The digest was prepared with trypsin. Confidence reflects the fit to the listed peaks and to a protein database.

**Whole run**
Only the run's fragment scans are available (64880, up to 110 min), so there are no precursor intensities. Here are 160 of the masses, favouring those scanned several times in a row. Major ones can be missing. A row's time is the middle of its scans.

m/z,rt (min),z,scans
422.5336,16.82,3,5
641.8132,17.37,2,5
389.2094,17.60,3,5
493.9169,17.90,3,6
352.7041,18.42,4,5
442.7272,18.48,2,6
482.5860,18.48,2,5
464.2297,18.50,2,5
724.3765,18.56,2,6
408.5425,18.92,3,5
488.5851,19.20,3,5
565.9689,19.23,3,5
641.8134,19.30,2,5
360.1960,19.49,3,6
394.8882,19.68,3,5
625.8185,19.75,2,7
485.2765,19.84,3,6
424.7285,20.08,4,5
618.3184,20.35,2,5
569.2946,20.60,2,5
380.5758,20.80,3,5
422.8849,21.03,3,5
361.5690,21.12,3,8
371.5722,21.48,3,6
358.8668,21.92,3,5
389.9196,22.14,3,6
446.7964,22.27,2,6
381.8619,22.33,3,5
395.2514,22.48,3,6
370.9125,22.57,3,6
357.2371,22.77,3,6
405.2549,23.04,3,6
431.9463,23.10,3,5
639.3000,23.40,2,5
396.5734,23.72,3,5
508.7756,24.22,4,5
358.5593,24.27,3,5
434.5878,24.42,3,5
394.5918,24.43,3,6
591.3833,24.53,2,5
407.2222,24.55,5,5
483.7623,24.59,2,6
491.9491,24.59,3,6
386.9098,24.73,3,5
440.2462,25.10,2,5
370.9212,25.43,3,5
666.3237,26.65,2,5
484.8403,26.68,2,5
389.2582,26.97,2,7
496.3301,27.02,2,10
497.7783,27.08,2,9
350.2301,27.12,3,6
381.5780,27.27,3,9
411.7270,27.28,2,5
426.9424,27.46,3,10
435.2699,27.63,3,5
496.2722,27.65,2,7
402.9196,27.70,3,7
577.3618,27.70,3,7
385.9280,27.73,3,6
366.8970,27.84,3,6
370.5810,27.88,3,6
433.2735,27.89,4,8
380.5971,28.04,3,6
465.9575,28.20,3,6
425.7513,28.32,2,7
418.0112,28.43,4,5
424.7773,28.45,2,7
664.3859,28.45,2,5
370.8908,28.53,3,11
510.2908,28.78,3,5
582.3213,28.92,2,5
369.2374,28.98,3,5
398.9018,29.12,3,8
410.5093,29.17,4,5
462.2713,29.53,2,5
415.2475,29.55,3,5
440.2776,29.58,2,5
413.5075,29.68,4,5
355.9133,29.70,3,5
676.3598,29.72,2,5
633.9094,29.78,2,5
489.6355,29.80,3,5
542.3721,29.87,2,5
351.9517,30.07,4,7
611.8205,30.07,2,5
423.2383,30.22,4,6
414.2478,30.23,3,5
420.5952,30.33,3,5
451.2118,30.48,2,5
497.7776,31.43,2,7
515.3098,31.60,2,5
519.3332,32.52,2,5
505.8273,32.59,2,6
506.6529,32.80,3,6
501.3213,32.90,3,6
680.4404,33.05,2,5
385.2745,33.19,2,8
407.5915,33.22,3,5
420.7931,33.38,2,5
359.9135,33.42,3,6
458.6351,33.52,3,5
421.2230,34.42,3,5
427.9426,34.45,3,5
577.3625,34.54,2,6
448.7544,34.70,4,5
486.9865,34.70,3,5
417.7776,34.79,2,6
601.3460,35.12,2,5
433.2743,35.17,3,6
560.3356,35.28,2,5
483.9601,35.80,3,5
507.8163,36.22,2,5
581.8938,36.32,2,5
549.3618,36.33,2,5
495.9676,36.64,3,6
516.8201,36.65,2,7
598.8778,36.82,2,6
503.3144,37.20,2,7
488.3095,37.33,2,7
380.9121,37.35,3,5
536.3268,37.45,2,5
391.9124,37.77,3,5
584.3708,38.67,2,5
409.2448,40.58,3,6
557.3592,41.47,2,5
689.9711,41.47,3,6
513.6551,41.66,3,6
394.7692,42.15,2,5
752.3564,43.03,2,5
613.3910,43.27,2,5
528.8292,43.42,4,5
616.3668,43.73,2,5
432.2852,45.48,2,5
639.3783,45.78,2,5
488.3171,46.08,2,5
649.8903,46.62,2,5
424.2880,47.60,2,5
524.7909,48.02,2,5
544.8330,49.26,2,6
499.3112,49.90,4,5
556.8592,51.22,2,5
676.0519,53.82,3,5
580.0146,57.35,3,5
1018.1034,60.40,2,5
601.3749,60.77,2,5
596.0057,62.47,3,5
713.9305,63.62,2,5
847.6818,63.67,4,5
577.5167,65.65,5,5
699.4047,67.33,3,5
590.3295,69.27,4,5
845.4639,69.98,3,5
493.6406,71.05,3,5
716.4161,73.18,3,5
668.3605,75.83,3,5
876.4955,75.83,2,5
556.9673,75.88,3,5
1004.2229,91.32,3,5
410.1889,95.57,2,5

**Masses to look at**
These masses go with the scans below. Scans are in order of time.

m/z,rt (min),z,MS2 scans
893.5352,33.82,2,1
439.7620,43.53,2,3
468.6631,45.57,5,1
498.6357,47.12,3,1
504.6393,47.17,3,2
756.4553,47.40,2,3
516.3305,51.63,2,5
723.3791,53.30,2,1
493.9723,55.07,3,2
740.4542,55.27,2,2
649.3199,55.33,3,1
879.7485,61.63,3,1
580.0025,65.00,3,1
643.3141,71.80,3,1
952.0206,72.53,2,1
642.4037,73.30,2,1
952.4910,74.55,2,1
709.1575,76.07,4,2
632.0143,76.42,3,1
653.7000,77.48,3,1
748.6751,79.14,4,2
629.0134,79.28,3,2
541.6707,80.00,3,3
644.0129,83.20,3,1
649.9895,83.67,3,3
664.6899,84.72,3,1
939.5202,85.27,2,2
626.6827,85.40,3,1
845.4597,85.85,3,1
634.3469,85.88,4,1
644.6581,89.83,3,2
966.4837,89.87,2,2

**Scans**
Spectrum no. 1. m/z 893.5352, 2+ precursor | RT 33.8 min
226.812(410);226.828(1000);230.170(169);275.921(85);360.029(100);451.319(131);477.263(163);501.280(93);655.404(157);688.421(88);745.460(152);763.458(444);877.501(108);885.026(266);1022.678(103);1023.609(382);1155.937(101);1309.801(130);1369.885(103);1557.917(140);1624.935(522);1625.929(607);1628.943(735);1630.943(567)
Interpretation: [TMTpro]-GDK[TMTpro]NPNTK[TMTpro], confident
Annotated peaks: 763.46 = y4, 1023.61 = b4, 885.03 = p-NH3++, 477.26 = b2, 655.40 = y6++, 451.32 = y1, 1309.80 = y6, 877.50 = y5

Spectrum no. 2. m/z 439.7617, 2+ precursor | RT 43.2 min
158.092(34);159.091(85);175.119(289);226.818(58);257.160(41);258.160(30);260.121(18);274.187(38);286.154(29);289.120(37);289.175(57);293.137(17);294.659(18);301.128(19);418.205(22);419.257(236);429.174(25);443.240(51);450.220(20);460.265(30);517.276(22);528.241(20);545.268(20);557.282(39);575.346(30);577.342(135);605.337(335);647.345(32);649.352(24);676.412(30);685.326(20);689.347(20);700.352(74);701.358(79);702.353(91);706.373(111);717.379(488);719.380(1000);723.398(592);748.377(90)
Interpretation: none found

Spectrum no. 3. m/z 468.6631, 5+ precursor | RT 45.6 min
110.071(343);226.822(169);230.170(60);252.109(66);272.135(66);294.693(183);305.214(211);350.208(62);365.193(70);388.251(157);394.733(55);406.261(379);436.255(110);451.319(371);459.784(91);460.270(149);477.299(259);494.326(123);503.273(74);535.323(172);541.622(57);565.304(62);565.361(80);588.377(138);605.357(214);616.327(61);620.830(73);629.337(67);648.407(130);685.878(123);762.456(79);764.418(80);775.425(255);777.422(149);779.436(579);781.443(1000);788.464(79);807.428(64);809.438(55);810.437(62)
Interpretation: [TMTpro]-TAQINHLQGHFAEHK[TMTpro], confident
Annotated peaks: 406.26 = b1, 451.32 = y1, 110.07 = imm(H), 477.30 = b2, 605.36 = b3, 305.21 = intact tag, 294.69 = y2++, 588.38 = y2, 685.88 = y9++, 788.46 = y4, 503.27 = y10+++, 365.19 = internal INH, 629.34 = y8++, 565.30 = y7++, 350.21 = y3-H2O++, 394.73 = y4++

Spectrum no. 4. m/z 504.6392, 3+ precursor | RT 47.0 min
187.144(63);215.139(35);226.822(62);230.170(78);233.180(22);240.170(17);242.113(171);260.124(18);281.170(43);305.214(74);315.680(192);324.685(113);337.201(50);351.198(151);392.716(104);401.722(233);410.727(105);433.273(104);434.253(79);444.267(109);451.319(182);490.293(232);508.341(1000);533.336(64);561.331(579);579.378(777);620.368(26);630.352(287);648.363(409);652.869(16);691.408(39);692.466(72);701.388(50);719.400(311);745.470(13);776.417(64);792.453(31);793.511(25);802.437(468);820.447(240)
Interpretation: [TMTpro]-GAGASATLAGK[TMTpro], confident
Annotated peaks: 508.34 = y2, 579.38 = y3, 561.33 = b4, 802.44 = b7-H2O, 648.36 = b5, 719.40 = b6, 630.35 = b5-H2O, 820.45 = b7, 490.29 = b3, 451.32 = y1, 242.11 = internal SAT-H2O, 433.27 = b2, 305.21 = intact tag, 692.47 = y4, 533.34 = a4, 187.14 = internal TL-CO, 701.39 = b6-H2O, 691.41 = a6, 215.14 = internal TL, 792.45 = a7, 620.37 = a5, 793.51 = y5, 260.12 = internal SAT

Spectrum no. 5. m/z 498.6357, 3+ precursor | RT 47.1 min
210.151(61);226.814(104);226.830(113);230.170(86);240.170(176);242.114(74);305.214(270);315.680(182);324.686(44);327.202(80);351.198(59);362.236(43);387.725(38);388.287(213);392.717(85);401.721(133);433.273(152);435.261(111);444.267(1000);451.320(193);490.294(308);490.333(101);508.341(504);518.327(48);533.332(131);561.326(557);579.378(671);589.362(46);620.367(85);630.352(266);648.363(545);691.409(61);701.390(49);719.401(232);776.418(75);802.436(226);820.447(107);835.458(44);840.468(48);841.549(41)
Interpretation: no reliable match

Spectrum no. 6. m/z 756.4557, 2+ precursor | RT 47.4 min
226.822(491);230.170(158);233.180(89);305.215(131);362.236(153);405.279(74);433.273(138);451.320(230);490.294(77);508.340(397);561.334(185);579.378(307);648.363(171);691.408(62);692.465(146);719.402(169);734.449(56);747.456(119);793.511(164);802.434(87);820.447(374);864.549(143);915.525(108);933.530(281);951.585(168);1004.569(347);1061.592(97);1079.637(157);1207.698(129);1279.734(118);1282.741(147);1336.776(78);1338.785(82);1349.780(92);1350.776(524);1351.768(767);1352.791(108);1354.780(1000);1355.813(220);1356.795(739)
The same neutral mass as scan 4, at another charge and at about the same time. Recurring here: that scan's b5, b6, b7, y1, y2, y3, y4 and y5.
Interpretation: [TMTpro]-GAGASATLAGK[TMTpro], confident
Annotated peaks: 508.34 = y2, 820.45 = b7, 1004.57 = b9, 579.38 = y3, 933.53 = b8, 451.32 = y1, 561.33 = b4, 648.36 = b5, 719.40 = b6, 951.59 = y7, 793.51 = y5, 1079.64 = y9, 362.24 = b1, 692.47 = y4, 864.55 = y6, 433.27 = b2, 305.22 = intact tag, 747.46 = p-H2O++, 915.53 = b8-H2O, 1061.59 = b10, 802.43 = b7-H2O, 490.29 = b3, 405.28 = a2, 691.41 = a6

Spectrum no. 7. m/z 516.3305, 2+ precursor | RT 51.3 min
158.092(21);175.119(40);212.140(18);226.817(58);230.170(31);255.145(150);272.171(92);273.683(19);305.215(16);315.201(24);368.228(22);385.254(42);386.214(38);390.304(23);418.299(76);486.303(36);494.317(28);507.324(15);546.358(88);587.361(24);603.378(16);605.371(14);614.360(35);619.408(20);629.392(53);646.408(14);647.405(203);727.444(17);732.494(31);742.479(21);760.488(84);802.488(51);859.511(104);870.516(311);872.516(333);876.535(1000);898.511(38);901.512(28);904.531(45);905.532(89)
Interpretation: [TMTpro]-LVATAPR, tentative
Annotated peaks: 255.15 = y2-NH3, 272.17 = y2, 760.49 = b5, 418.30 = b1, 175.12 = y1, 614.36 = y6, 732.49 = a5, 390.30 = a1, 742.48 = b5-H2O, 158.09 = y1-NH3, 305.22 = intact tag, 507.32 = p-H2O++

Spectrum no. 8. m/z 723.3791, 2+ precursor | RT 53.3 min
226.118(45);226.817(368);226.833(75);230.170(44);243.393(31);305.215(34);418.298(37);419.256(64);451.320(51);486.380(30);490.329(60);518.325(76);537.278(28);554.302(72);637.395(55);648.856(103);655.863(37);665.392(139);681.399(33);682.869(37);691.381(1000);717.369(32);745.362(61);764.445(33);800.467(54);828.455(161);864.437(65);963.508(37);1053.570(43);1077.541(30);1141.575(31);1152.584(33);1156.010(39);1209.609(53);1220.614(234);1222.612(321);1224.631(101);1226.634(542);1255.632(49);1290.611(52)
Interpretation: [TMTpro]-NVFYPQM[Oxidation]AR, fairly confident
Annotated peaks: 691.38 = p-CH4SO++, 828.46 = b4, 665.39 = b3, 518.33 = b2, 554.30 = y5-CH4SO, 864.44 = y7-CH4SO, 419.26 = b1, 490.33 = a2, 637.40 = a3, 1053.57 = b6, 963.51 = y8-CH4SO, 305.22 = intact tag, 717.37 = y6-CH4SO

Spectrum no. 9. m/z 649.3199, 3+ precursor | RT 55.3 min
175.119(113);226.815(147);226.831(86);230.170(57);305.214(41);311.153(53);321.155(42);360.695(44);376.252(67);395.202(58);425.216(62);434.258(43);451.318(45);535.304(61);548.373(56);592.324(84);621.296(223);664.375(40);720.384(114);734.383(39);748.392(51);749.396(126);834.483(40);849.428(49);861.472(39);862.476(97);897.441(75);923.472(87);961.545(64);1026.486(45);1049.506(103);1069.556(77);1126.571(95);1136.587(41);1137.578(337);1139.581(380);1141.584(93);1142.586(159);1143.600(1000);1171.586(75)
Interpretation: [TMTpro]-ETGQEAEYLPEGYR, confident
Annotated peaks: 621.30 = y5, 720.38 = b4, 175.12 = y1, 1049.51 = b7, 592.32 = b3, 897.44 = y7, 535.30 = b2, 395.20 = y3, 311.15 = y5++, 849.43 = b5, 1026.49 = y8, 434.26 = b1, 321.16 = y2-NH3, 305.21 = intact tag, 734.38 = y6
Probably co-isolated: [TMTpro]-AQMGGLVYR (2+), giving 664.38 = y6, 749.40 = b5, 862.48 = b6, 923.47 = y8, 961.55 = b7

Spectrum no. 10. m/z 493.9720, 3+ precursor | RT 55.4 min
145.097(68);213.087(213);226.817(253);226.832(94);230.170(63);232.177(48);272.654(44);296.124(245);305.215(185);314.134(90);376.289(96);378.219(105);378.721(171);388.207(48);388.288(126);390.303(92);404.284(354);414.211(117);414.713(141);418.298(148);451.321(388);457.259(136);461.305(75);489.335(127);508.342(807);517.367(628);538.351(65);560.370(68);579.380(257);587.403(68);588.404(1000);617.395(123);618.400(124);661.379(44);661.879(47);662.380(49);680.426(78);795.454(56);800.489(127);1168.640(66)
Interpretation: [TMTpro]-VLAPDTAGK[TMTpro], confident
Annotated peaks: 588.40 = b3, 508.34 = y2, 517.37 = b2, 451.32 = y1, 404.28 = b1, 579.38 = y3, 296.12 = internal PDT-H2O, 213.09 = internal PD, 305.22 = intact tag, 800.49 = b5, 376.29 = a1, 314.13 = internal PDT, 680.43 = y4, 795.45 = y5

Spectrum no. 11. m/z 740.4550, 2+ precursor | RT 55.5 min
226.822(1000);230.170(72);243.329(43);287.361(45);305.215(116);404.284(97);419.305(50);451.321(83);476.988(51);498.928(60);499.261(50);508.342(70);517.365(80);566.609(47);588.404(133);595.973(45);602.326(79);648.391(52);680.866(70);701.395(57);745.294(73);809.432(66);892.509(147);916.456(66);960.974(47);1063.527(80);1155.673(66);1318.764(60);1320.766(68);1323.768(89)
The same neutral mass as scan 10, at another charge and at about the same time. The peaks in common include scan 10's b1, b2, b3, y1 and y2.
Interpretation: [TMTpro]-VLAPDTAGK[TMTpro], confident
Annotated peaks: 892.51 = y6, 588.40 = b3, 305.22 = intact tag, 404.28 = b1, 451.32 = y1, 517.37 = b2, 508.34 = y2

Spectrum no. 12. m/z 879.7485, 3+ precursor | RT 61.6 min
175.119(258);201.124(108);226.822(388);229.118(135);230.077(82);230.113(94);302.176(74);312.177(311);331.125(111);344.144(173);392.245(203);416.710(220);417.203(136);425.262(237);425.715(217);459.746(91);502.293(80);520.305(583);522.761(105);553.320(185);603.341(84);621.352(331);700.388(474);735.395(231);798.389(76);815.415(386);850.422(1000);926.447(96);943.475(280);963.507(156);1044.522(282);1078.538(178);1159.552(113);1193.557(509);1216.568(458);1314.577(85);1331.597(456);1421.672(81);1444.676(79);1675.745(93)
Interpretation: [TMTpro]-SQTNDLDDLDGDTQDFQIHR, confident
Annotated peaks: 850.42 = b5, 520.31 = b2, 1193.56 = b8, 700.39 = y5, 1216.57 = y10, 1331.60 = y11, 815.42 = y6, 621.35 = b3, 312.18 = y2, 1044.52 = y8, 943.48 = y7, 175.12 = y1, 425.26 = y3, 735.40 = b4, 392.25 = b1, 553.32 = y4, 1078.54 = b7, 344.14 = internal DLD, 963.51 = b6, 229.12 = internal DL, 1159.55 = y9, 331.13 = internal TND, 201.12 = internal DL-CO, 522.76 = y8++, 926.45 = y7-NH3, 230.11 = internal QT, 1314.58 = y11-NH3, 603.34 = b3-H2O, 230.08 = internal ND, 1421.67 = b10, 502.29 = b2-H2O, 1444.68 = y12, 798.39 = y6-NH3

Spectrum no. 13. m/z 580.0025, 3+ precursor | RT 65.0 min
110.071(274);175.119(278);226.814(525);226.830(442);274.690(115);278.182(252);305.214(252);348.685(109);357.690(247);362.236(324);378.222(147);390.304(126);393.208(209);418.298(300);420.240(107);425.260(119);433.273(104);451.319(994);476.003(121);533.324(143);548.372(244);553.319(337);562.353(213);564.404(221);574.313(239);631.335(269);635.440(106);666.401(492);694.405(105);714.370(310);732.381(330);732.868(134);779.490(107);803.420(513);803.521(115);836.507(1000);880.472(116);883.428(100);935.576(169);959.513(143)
Interpretation: [TMTpro]-GPN[Deamidated]GTAVGLLQLHR, tentative; or [TMTpro]-GPN[Deamidated]GTAVGILQLHR, tentative
These differ only by I and L, which have the same mass.
Annotated peaks (first sequence): 836.51 = y7, 803.42 = b6, 666.40 = y5, 553.32 = y4, 732.38 = b5, 362.24 = b1, 714.37 = b5-H2O, 175.12 = y1, 110.07 = imm(H), 631.34 = b4, 305.21 = intact tag, 574.31 = b3, 935.58 = y8, 959.51 = b8, 425.26 = y3, 779.49 = y6

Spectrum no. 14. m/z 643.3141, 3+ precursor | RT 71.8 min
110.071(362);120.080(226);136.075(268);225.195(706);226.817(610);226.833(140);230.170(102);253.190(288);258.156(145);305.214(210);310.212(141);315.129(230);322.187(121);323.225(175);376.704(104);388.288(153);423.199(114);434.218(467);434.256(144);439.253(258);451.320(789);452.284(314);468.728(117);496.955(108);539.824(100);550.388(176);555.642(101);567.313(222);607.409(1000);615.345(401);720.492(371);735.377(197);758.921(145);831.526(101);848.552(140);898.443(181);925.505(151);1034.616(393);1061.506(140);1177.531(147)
Interpretation: [TMTpro]-FYHDYYGENLFR, confident
Annotated peaks: 434.22 = b4++, 615.35 = b2, 110.07 = imm(H), 452.28 = b1, 136.08 = imm(Y), 120.08 = imm(F), 305.21 = intact tag, 735.38 = y6, 898.44 = y7, 1061.51 = y8, 322.19 = y2, 376.70 = b3++

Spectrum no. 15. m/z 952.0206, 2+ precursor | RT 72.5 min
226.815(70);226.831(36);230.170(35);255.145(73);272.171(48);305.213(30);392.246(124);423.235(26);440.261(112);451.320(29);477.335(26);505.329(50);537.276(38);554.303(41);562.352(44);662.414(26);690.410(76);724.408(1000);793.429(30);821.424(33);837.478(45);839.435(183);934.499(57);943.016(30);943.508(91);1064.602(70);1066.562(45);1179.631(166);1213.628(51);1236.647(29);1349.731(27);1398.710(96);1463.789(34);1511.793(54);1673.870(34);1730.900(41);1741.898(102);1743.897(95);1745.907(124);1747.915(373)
Interpretation: [TMTpro]-SLGQFNLDGINPAPR, confident
Annotated peaks: 724.41 = y7, 839.44 = y8, 1179.63 = b8, 392.25 = b1, 440.26 = y4, 1398.71 = y13, 943.51 = p-NH3++, 690.41 = b4, 255.15 = y2-NH3, 1064.60 = b7, 934.50 = b6-NH3, 1511.79 = y14, 1213.63 = y11, 505.33 = b2, 272.17 = y2, 1066.56 = y10, 837.48 = b5, 562.35 = b3, 554.30 = y5, 537.28 = y5-NH3, 1463.79 = b11, 821.42 = y8-H2O, 943.02 = p-H2O++, 305.21 = intact tag, 1236.65 = b9, 1349.73 = b10, 423.24 = y4-NH3, 477.34 = a2, 662.41 = a4

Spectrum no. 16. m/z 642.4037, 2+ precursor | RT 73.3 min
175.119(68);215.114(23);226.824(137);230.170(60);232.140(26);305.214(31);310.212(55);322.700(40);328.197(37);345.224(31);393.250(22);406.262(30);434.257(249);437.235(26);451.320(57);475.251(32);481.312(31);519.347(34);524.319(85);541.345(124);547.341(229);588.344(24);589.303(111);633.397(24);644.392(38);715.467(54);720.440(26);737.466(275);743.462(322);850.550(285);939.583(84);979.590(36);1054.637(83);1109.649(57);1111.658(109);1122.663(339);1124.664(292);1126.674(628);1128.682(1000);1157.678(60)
Interpretation: [TMTpro]-ELPVPVIGR, confident
Annotated peaks: 743.46 = b4, 850.55 = y8, 737.47 = y7, 434.26 = b1, 547.34 = b2, 541.35 = y5, 524.32 = y5-NH3, 939.58 = b6, 175.12 = y1, 310.21 = internal LPV, 715.47 = a4, 644.39 = b3, 328.20 = y3-NH3, 519.35 = a2, 305.21 = intact tag, 345.22 = y3, 406.26 = a1, 232.14 = y2, 720.44 = y7-NH3, 633.40 = p-H2O++, 215.11 = y2-NH3, 393.25 = internal PVPV

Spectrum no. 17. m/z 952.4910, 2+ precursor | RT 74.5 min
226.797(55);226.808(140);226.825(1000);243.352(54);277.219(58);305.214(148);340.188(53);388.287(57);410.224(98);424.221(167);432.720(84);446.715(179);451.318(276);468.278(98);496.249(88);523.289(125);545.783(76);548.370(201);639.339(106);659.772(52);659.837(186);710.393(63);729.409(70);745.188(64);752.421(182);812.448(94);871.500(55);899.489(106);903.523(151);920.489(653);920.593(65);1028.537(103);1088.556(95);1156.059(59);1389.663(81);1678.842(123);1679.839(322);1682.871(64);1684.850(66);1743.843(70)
Interpretation: [TMTpro]-YGNLFEM[Oxidation]YDK[TMTpro], confident
Annotated peaks: 920.49 = p-CH4SO++, 451.32 = y1, 752.42 = b4, 305.21 = intact tag, 639.34 = b3, 899.49 = b5, 1028.54 = b6, 468.28 = b1, 1088.56 = y6-CH4SO, 812.45 = y4-CH4SO, 1389.66 = b9-CH4SO, 729.41 = y3, 871.50 = a5

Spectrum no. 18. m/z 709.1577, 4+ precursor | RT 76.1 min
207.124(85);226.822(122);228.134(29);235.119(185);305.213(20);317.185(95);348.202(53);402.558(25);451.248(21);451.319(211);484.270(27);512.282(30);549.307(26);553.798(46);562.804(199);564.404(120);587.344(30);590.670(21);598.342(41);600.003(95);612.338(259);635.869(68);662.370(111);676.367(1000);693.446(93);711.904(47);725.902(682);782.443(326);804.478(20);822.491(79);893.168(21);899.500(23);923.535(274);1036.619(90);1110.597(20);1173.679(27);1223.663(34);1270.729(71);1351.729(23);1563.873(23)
Interpretation: [TMTpro]-RGDYLGGTVQVIPHITEEIK[TMTpro], confident
Annotated peaks: 676.37 = b10++, 725.90 = b11++, 782.44 = b12++, 923.54 = y5, 612.34 = b9++, 451.32 = y1, 562.80 = b8++, 235.12 = internal PH, 564.40 = y2, 600.00 = b14+++, 317.19 = b3++, 693.45 = y3, 1036.62 = y6, 207.12 = internal PH-CO, 822.49 = y4, 1270.73 = y8, 635.87 = y8++, 348.20 = internal IPH, 553.80 = b8-H2O++, 1223.66 = b9, 587.34 = y7++, 512.28 = b7++, 228.13 = internal VQ, 1173.68 = y7, 1351.73 = b10, 899.50 = b14++, 1563.87 = b12, 804.48 = y4-H2O, 305.21 = intact tag

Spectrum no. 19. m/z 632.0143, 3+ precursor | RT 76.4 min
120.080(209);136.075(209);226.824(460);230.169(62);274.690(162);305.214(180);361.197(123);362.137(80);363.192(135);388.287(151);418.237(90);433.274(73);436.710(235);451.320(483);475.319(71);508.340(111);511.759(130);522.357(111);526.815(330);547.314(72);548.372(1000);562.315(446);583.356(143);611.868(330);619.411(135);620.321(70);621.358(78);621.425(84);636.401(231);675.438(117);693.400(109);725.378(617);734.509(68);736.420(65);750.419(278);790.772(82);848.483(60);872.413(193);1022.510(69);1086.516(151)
Interpretation: [TMTpro]-GAEYM[Oxidation]VDFLPK[TMTpro], confident
Annotated peaks: 548.37 = y2, 725.38 = b4, 451.32 = y1, 562.32 = b3, 136.08 = imm(Y), 120.08 = imm(F), 872.41 = b5, 305.21 = intact tag, 274.69 = y2++, 1086.52 = b7, 362.14 = internal M[Oxidation]VD, 433.27 = b2, 1022.51 = b7-CH4SO

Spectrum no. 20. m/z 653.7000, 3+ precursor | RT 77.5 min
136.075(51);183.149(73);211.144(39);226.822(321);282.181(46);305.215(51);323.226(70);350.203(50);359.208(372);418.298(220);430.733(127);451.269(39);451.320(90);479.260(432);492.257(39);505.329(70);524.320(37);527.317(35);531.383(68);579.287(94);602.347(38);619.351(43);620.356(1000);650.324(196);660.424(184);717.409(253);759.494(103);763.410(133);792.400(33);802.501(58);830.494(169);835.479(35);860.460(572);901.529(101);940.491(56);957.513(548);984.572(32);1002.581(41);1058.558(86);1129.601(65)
Interpretation: [TMTpro]-LSDPLATPPLASGPYR, confident
Annotated peaks: 620.36 = b3, 860.46 = y8, 957.51 = y9, 479.26 = y9++, 717.41 = b4, 418.30 = b1, 650.32 = y6, 830.49 = b5, 763.41 = y7, 430.73 = y8++, 901.53 = b6, 579.29 = y5, 1058.56 = y10, 183.15 = internal PL-CO, 505.33 = b2, 1129.60 = y11, 802.50 = a5, 940.49 = y9-NH3, 305.22 = intact tag, 136.08 = imm(Y), 282.18 = internal PLA, 1002.58 = b7, 492.26 = y4, 211.14 = internal PL, 602.35 = b3-H2O, 984.57 = b7-H2O

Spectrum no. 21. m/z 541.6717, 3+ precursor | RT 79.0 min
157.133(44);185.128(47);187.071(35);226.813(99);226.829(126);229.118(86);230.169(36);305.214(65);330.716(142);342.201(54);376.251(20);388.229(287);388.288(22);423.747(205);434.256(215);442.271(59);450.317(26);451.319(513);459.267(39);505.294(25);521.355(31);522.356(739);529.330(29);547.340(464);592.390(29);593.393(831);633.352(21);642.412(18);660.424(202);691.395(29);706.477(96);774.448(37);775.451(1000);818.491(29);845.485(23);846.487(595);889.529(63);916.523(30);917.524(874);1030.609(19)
Interpretation: [TMTpro]-ELLDAAIAAK[TMTpro], confident
Annotated peaks: 775.45 = b4, 917.52 = b6, 593.39 = y3, 522.36 = y2, 846.49 = b5, 451.32 = y1, 547.34 = b2, 434.26 = b1, 660.42 = b3, 706.48 = y4, 229.12 = internal LD, 305.21 = intact tag, 889.53 = a6, 342.20 = internal LLD, 185.13 = internal AI, 157.13 = internal AI-CO, 187.07 = internal DA, 529.33 = b2-H2O, 818.49 = a5, 1030.61 = b7, 642.41 = b3-H2O

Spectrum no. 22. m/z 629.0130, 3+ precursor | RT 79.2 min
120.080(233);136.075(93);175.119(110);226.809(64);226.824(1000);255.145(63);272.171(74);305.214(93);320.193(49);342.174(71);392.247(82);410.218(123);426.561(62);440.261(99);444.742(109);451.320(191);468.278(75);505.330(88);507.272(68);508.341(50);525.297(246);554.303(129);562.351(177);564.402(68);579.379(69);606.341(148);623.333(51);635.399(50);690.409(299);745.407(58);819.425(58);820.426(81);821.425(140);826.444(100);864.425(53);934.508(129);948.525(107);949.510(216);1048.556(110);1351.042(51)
Relative to scan 15, this peptide measures about 18.01 Da lighter. Recurring here: scan 15's b1, b2, b3, b4, y2, y4 and y5. Shifted by that mass: scan 15's y8 to 821.43, y10 to 1048.56.
Interpretation: [TMTpro]-SLGQFNLD[Dehydrated]GINPAPR, fairly confident
Annotated peaks: 690.41 = b4, 120.08 = imm(F), 562.35 = b3, 821.43 = y8, 934.51 = y9, 554.30 = y5, 175.12 = y1, 1048.56 = y10, 440.26 = y4, 305.21 = intact tag, 505.33 = b2, 392.25 = b1, 272.17 = y2, 255.15 = y2-NH3, 623.33 = p-NH3+++

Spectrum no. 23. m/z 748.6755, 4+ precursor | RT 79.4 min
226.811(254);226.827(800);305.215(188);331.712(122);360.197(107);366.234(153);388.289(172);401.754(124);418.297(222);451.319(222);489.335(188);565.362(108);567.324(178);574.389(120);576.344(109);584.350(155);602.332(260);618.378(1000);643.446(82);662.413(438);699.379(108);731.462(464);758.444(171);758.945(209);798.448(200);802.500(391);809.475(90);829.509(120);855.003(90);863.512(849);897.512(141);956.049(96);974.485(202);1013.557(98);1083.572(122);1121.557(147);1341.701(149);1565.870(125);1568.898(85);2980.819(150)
Interpretation: not identified

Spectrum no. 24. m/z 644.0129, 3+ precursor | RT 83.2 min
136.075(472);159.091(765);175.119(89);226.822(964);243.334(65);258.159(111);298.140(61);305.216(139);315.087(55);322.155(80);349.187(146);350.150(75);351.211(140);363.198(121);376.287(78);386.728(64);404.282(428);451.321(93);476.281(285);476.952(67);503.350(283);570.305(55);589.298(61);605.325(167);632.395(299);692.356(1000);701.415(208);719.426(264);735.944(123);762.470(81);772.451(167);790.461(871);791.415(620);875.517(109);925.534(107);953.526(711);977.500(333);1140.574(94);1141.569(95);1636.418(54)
Interpretation: [TMTpro]-VVESAYWVSELSTR, confident
Annotated peaks: 692.36 = y6, 790.46 = b5, 159.09 = imm(W), 953.53 = b6, 136.08 = imm(Y), 404.28 = b1, 977.50 = y8, 632.40 = b3, 476.28 = y4, 503.35 = b2, 719.43 = b4, 701.42 = b4-H2O, 772.45 = b5-H2O, 605.33 = y5, 305.22 = intact tag, 363.20 = y3, 258.16 = y2-H2O, 925.53 = a6, 1141.57 = y9 isotope, 1140.57 = y9, 175.12 = y1, 762.47 = a5, 322.16 = internal YW-CO, 376.29 = a1, 350.15 = internal YW

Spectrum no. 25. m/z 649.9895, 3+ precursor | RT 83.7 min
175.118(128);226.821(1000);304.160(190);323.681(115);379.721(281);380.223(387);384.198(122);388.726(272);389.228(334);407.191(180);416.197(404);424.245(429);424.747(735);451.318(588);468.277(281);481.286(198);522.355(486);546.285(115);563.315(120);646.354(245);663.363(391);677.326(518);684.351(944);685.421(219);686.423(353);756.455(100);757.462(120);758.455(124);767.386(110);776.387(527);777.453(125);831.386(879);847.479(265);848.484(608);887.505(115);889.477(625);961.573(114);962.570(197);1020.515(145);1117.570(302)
Interpretation: [TMTpro]-YTDM[Oxidation]PMLVMLEER, confident
Annotated peaks: 684.35 = b3, 831.39 = b4, 889.48 = y7, 776.39 = y6, 677.33 = y5, 1117.57 = y9, 468.28 = b1, 304.16 = y2, 1020.52 = y8, 175.12 = y1, 546.29 = y4, 767.39 = b4-CH4SO
Probably co-isolated: [TMTpro]-DAATIALVEAYAK[TMTpro] (3+), giving 451.32 = y1, 522.36 = y2, 663.36 = b4, 685.42 = y3, 756.46 = y4, 847.48 = b6

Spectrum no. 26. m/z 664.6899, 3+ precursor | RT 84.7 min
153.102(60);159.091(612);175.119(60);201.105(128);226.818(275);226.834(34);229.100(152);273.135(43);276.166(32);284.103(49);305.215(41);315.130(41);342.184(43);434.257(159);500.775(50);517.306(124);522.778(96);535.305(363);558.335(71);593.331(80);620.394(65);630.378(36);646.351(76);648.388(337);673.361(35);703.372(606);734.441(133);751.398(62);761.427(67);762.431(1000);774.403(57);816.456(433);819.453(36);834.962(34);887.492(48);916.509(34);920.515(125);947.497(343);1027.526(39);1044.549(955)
Interpretation: [TMTpro]-ETLNWPMIGEQLTR, confident
Annotated peaks: 762.43 = b4, 1044.55 = y9, 159.09 = imm(W), 703.37 = y6, 816.46 = y7, 535.31 = b2, 947.50 = y8, 648.39 = b3, 434.26 = b1, 229.10 = internal PM, 734.44 = a4, 201.11 = internal PM-CO, 517.31 = y4, 522.78 = y9++, 646.35 = y5, 620.39 = a3, 175.12 = y1, 342.18 = internal PMI, 305.22 = intact tag, 315.13 = internal GEQ, 1027.53 = y9-NH3, 630.38 = b3-H2O, 276.17 = y2

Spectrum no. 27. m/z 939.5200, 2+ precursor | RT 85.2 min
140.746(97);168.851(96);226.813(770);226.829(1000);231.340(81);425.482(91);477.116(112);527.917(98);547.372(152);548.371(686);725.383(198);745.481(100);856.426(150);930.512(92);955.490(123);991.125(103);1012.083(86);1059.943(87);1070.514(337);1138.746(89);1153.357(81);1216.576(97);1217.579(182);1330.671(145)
Against scan 19, the neutral mass is about 16.00 Da lighter. Shared peaks include that scan's b4 and y2. Moved by the same mass: scan 19's b5 to 856.43, b7 to 1070.51.
Interpretation: [TMTpro]-GAEYMVDFLPK[TMTpro], confident
Annotated peaks: 548.37 = y2, 1070.51 = b7, 725.38 = b4, 1217.58 = b8, 856.43 = b5, 1330.67 = b9, 955.49 = b6, 930.51 = p-H2O++

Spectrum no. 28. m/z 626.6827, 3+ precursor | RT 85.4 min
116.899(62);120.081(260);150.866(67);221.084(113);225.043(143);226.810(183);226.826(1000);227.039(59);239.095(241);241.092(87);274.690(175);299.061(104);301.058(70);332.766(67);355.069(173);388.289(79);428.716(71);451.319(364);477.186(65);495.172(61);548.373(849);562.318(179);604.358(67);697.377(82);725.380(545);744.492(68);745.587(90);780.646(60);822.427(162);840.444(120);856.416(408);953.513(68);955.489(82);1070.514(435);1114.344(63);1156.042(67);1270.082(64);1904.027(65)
The same neutral mass as scan 27, in a different charge state and at about the same time. Recurring here: scan 27's b4, b5, b6, b7 and y2.
Interpretation: [TMTpro]-GAEYMVDFLPK[TMTpro], confident
Annotated peaks: 548.37 = y2, 725.38 = b4, 1070.51 = b7, 856.42 = b5, 451.32 = y1, 120.08 = imm(F), 562.32 = b3, 274.69 = y2++, 955.49 = b6

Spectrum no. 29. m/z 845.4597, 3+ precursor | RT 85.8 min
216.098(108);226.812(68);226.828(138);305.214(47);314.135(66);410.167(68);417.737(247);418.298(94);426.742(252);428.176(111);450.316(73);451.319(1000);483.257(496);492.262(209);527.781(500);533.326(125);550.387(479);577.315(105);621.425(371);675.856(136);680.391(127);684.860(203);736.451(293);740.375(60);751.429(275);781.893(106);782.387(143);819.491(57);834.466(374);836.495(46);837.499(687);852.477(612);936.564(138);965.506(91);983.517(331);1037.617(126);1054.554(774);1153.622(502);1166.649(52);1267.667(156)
Interpretation: [TMTpro]-IDFATMAVNTETVTDAVK[TMTpro], confident
Annotated peaks: 451.32 = y1, 1054.55 = b7, 837.50 = y5, 852.48 = b5, 1153.62 = b8, 550.39 = y2, 834.47 = b5-H2O, 621.43 = y3, 983.52 = b6, 736.45 = y4, 751.43 = b4, 1267.67 = b9, 936.56 = y6, 680.39 = b3, 1037.62 = y7, 533.33 = b2, 216.10 = internal NT, 418.30 = b1, 965.51 = b6-H2O, 819.49 = y5-H2O, 1166.65 = y8, 305.21 = intact tag

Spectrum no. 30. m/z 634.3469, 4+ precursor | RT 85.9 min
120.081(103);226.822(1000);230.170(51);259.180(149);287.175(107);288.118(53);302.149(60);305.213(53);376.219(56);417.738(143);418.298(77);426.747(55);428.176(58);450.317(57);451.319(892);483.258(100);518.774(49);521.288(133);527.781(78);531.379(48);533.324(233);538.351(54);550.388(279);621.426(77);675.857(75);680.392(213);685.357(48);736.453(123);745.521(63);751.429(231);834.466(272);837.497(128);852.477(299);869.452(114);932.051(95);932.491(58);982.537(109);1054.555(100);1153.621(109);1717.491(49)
Same neutral mass as scan 29, in a different charge state and at about the same time. Recurring here: scan 29's b5, b7, b8, y1, y2, y3, y4 and y5.
Interpretation: [TMTpro]-IDFATMAVNTETVTDAVK[TMTpro], confident
Annotated peaks: 451.32 = y1, 852.48 = b5, 550.39 = y2, 834.47 = b5-H2O, 533.32 = b2, 751.43 = b4, 680.39 = b3, 837.50 = y5, 736.45 = y4, 1153.62 = b8, 120.08 = imm(F), 1054.56 = b7, 621.43 = y3, 418.30 = b1, 305.21 = intact tag, 288.12 = internal TDA

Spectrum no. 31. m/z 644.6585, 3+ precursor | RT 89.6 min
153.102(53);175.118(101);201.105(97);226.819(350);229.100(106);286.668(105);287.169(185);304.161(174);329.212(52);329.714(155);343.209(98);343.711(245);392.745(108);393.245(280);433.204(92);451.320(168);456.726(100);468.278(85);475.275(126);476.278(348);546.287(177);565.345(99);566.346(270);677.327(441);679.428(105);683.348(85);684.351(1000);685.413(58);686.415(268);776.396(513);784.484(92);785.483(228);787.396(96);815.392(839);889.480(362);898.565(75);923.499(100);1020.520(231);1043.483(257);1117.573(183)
Against scan 25, this peptide measures about 15.99 Da lighter. The peaks in common include scan 25's y1, y2, y4, y5, y6, y7, y8 and y9. Shifted by that mass: scan 25's b4 to 815.39.
Interpretation: [TMTpro]-YTDMPMLVMLEER, confident
Annotated peaks: 684.35 = b3, 815.39 = b4, 776.40 = y6, 677.33 = y5, 889.48 = y7, 1043.48 = b6, 1020.52 = y8, 1117.57 = y9, 546.29 = y4, 304.16 = y2, 229.10 = internal MP, 175.12 = y1, 201.11 = internal MP-CO, 787.40 = a4, 433.20 = y3, 468.28 = b1
Probably co-isolated: [TMTpro]-GNPLVLLDEIDK[TMTpro] (3+), giving 451.32 = y1, 476.28 = b2, 566.35 = y2, 679.43 = y3, 686.42 = b4, 785.48 = b5, 898.57 = b6, 923.50 = y5

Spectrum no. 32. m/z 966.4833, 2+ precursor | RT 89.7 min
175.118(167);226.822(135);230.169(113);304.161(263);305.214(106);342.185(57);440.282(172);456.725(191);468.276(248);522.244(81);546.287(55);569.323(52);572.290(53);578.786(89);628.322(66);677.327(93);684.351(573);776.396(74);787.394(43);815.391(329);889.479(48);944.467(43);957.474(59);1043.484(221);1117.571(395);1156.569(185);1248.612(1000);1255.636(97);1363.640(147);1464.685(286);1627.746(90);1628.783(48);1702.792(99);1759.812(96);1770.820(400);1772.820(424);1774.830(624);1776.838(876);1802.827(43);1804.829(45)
Same neutral mass as scan 31, at another charge and at about the same time. Shared peaks include scan 31's b6, y1, y2, y4, y5, y6, y7 and y9.
Interpretation: [TMTpro]-YTDMPMLVMLEER, confident
Annotated peaks: 1248.61 = y10, 684.35 = b3, 1117.57 = y9, 815.39 = b4, 1464.69 = y12, 304.16 = y2, 468.28 = b1, 1043.48 = b6, 1156.57 = b7, 440.28 = a1, 175.12 = y1, 1363.64 = y11, 305.21 = intact tag, 1255.64 = b8, 677.33 = y5, 776.40 = y6, 957.47 = p-H2O++, 342.19 = internal PML, 546.29 = y4, 572.29 = internal PMLVM, 569.32 = b2, 889.48 = y7, 787.39 = a4

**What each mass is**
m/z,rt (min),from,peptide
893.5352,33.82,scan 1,[TMTpro]-GDK[TMTpro]NPNTK[TMTpro]
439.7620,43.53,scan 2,no label
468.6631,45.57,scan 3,[TMTpro]-TAQINHLQGHFAEHK[TMTpro]
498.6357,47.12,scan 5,no label
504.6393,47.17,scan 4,[TMTpro]-GAGASATLAGK[TMTpro]
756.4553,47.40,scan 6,[TMTpro]-GAGASATLAGK[TMTpro]
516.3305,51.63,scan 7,[TMTpro]-LVATAPR (only a guess)
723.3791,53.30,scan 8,[TMTpro]-NVFYPQM[Oxidation]AR
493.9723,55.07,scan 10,[TMTpro]-VLAPDTAGK[TMTpro]
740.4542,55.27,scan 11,[TMTpro]-VLAPDTAGK[TMTpro]
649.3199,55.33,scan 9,[TMTpro]-ETGQEAEYLPEGYR
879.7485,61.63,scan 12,[TMTpro]-SQTNDLDDLDGDTQDFQIHR
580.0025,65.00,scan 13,[TMTpro]-GPN[Deamidated]GTAVGLLQLHR (I or L uncertain)
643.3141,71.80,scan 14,[TMTpro]-FYHDYYGENLFR
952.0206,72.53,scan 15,[TMTpro]-SLGQFNLDGINPAPR
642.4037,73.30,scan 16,[TMTpro]-ELPVPVIGR
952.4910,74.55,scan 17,[TMTpro]-YGNLFEM[Oxidation]YDK[TMTpro]
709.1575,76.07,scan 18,[TMTpro]-RGDYLGGTVQVIPHITEEIK[TMTpro]
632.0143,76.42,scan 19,[TMTpro]-GAEYM[Oxidation]VDFLPK[TMTpro]
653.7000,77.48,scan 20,[TMTpro]-LSDPLATPPLASGPYR
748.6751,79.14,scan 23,no label
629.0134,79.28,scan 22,[TMTpro]-SLGQFNLD[Dehydrated]GINPAPR
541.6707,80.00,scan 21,[TMTpro]-ELLDAAIAAK[TMTpro]
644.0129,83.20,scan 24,[TMTpro]-VVESAYWVSELSTR
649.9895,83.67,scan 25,[TMTpro]-YTDM[Oxidation]PMLVMLEER
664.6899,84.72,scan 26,[TMTpro]-ETLNWPMIGEQLTR
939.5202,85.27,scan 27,[TMTpro]-GAEYMVDFLPK[TMTpro]
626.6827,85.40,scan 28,[TMTpro]-GAEYMVDFLPK[TMTpro]
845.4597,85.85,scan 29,[TMTpro]-IDFATMAVNTETVTDAVK[TMTpro]
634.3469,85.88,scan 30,[TMTpro]-IDFATMAVNTETVTDAVK[TMTpro]
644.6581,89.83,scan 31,[TMTpro]-YTDMPMLVMLEER
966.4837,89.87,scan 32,[TMTpro]-YTDMPMLVMLEER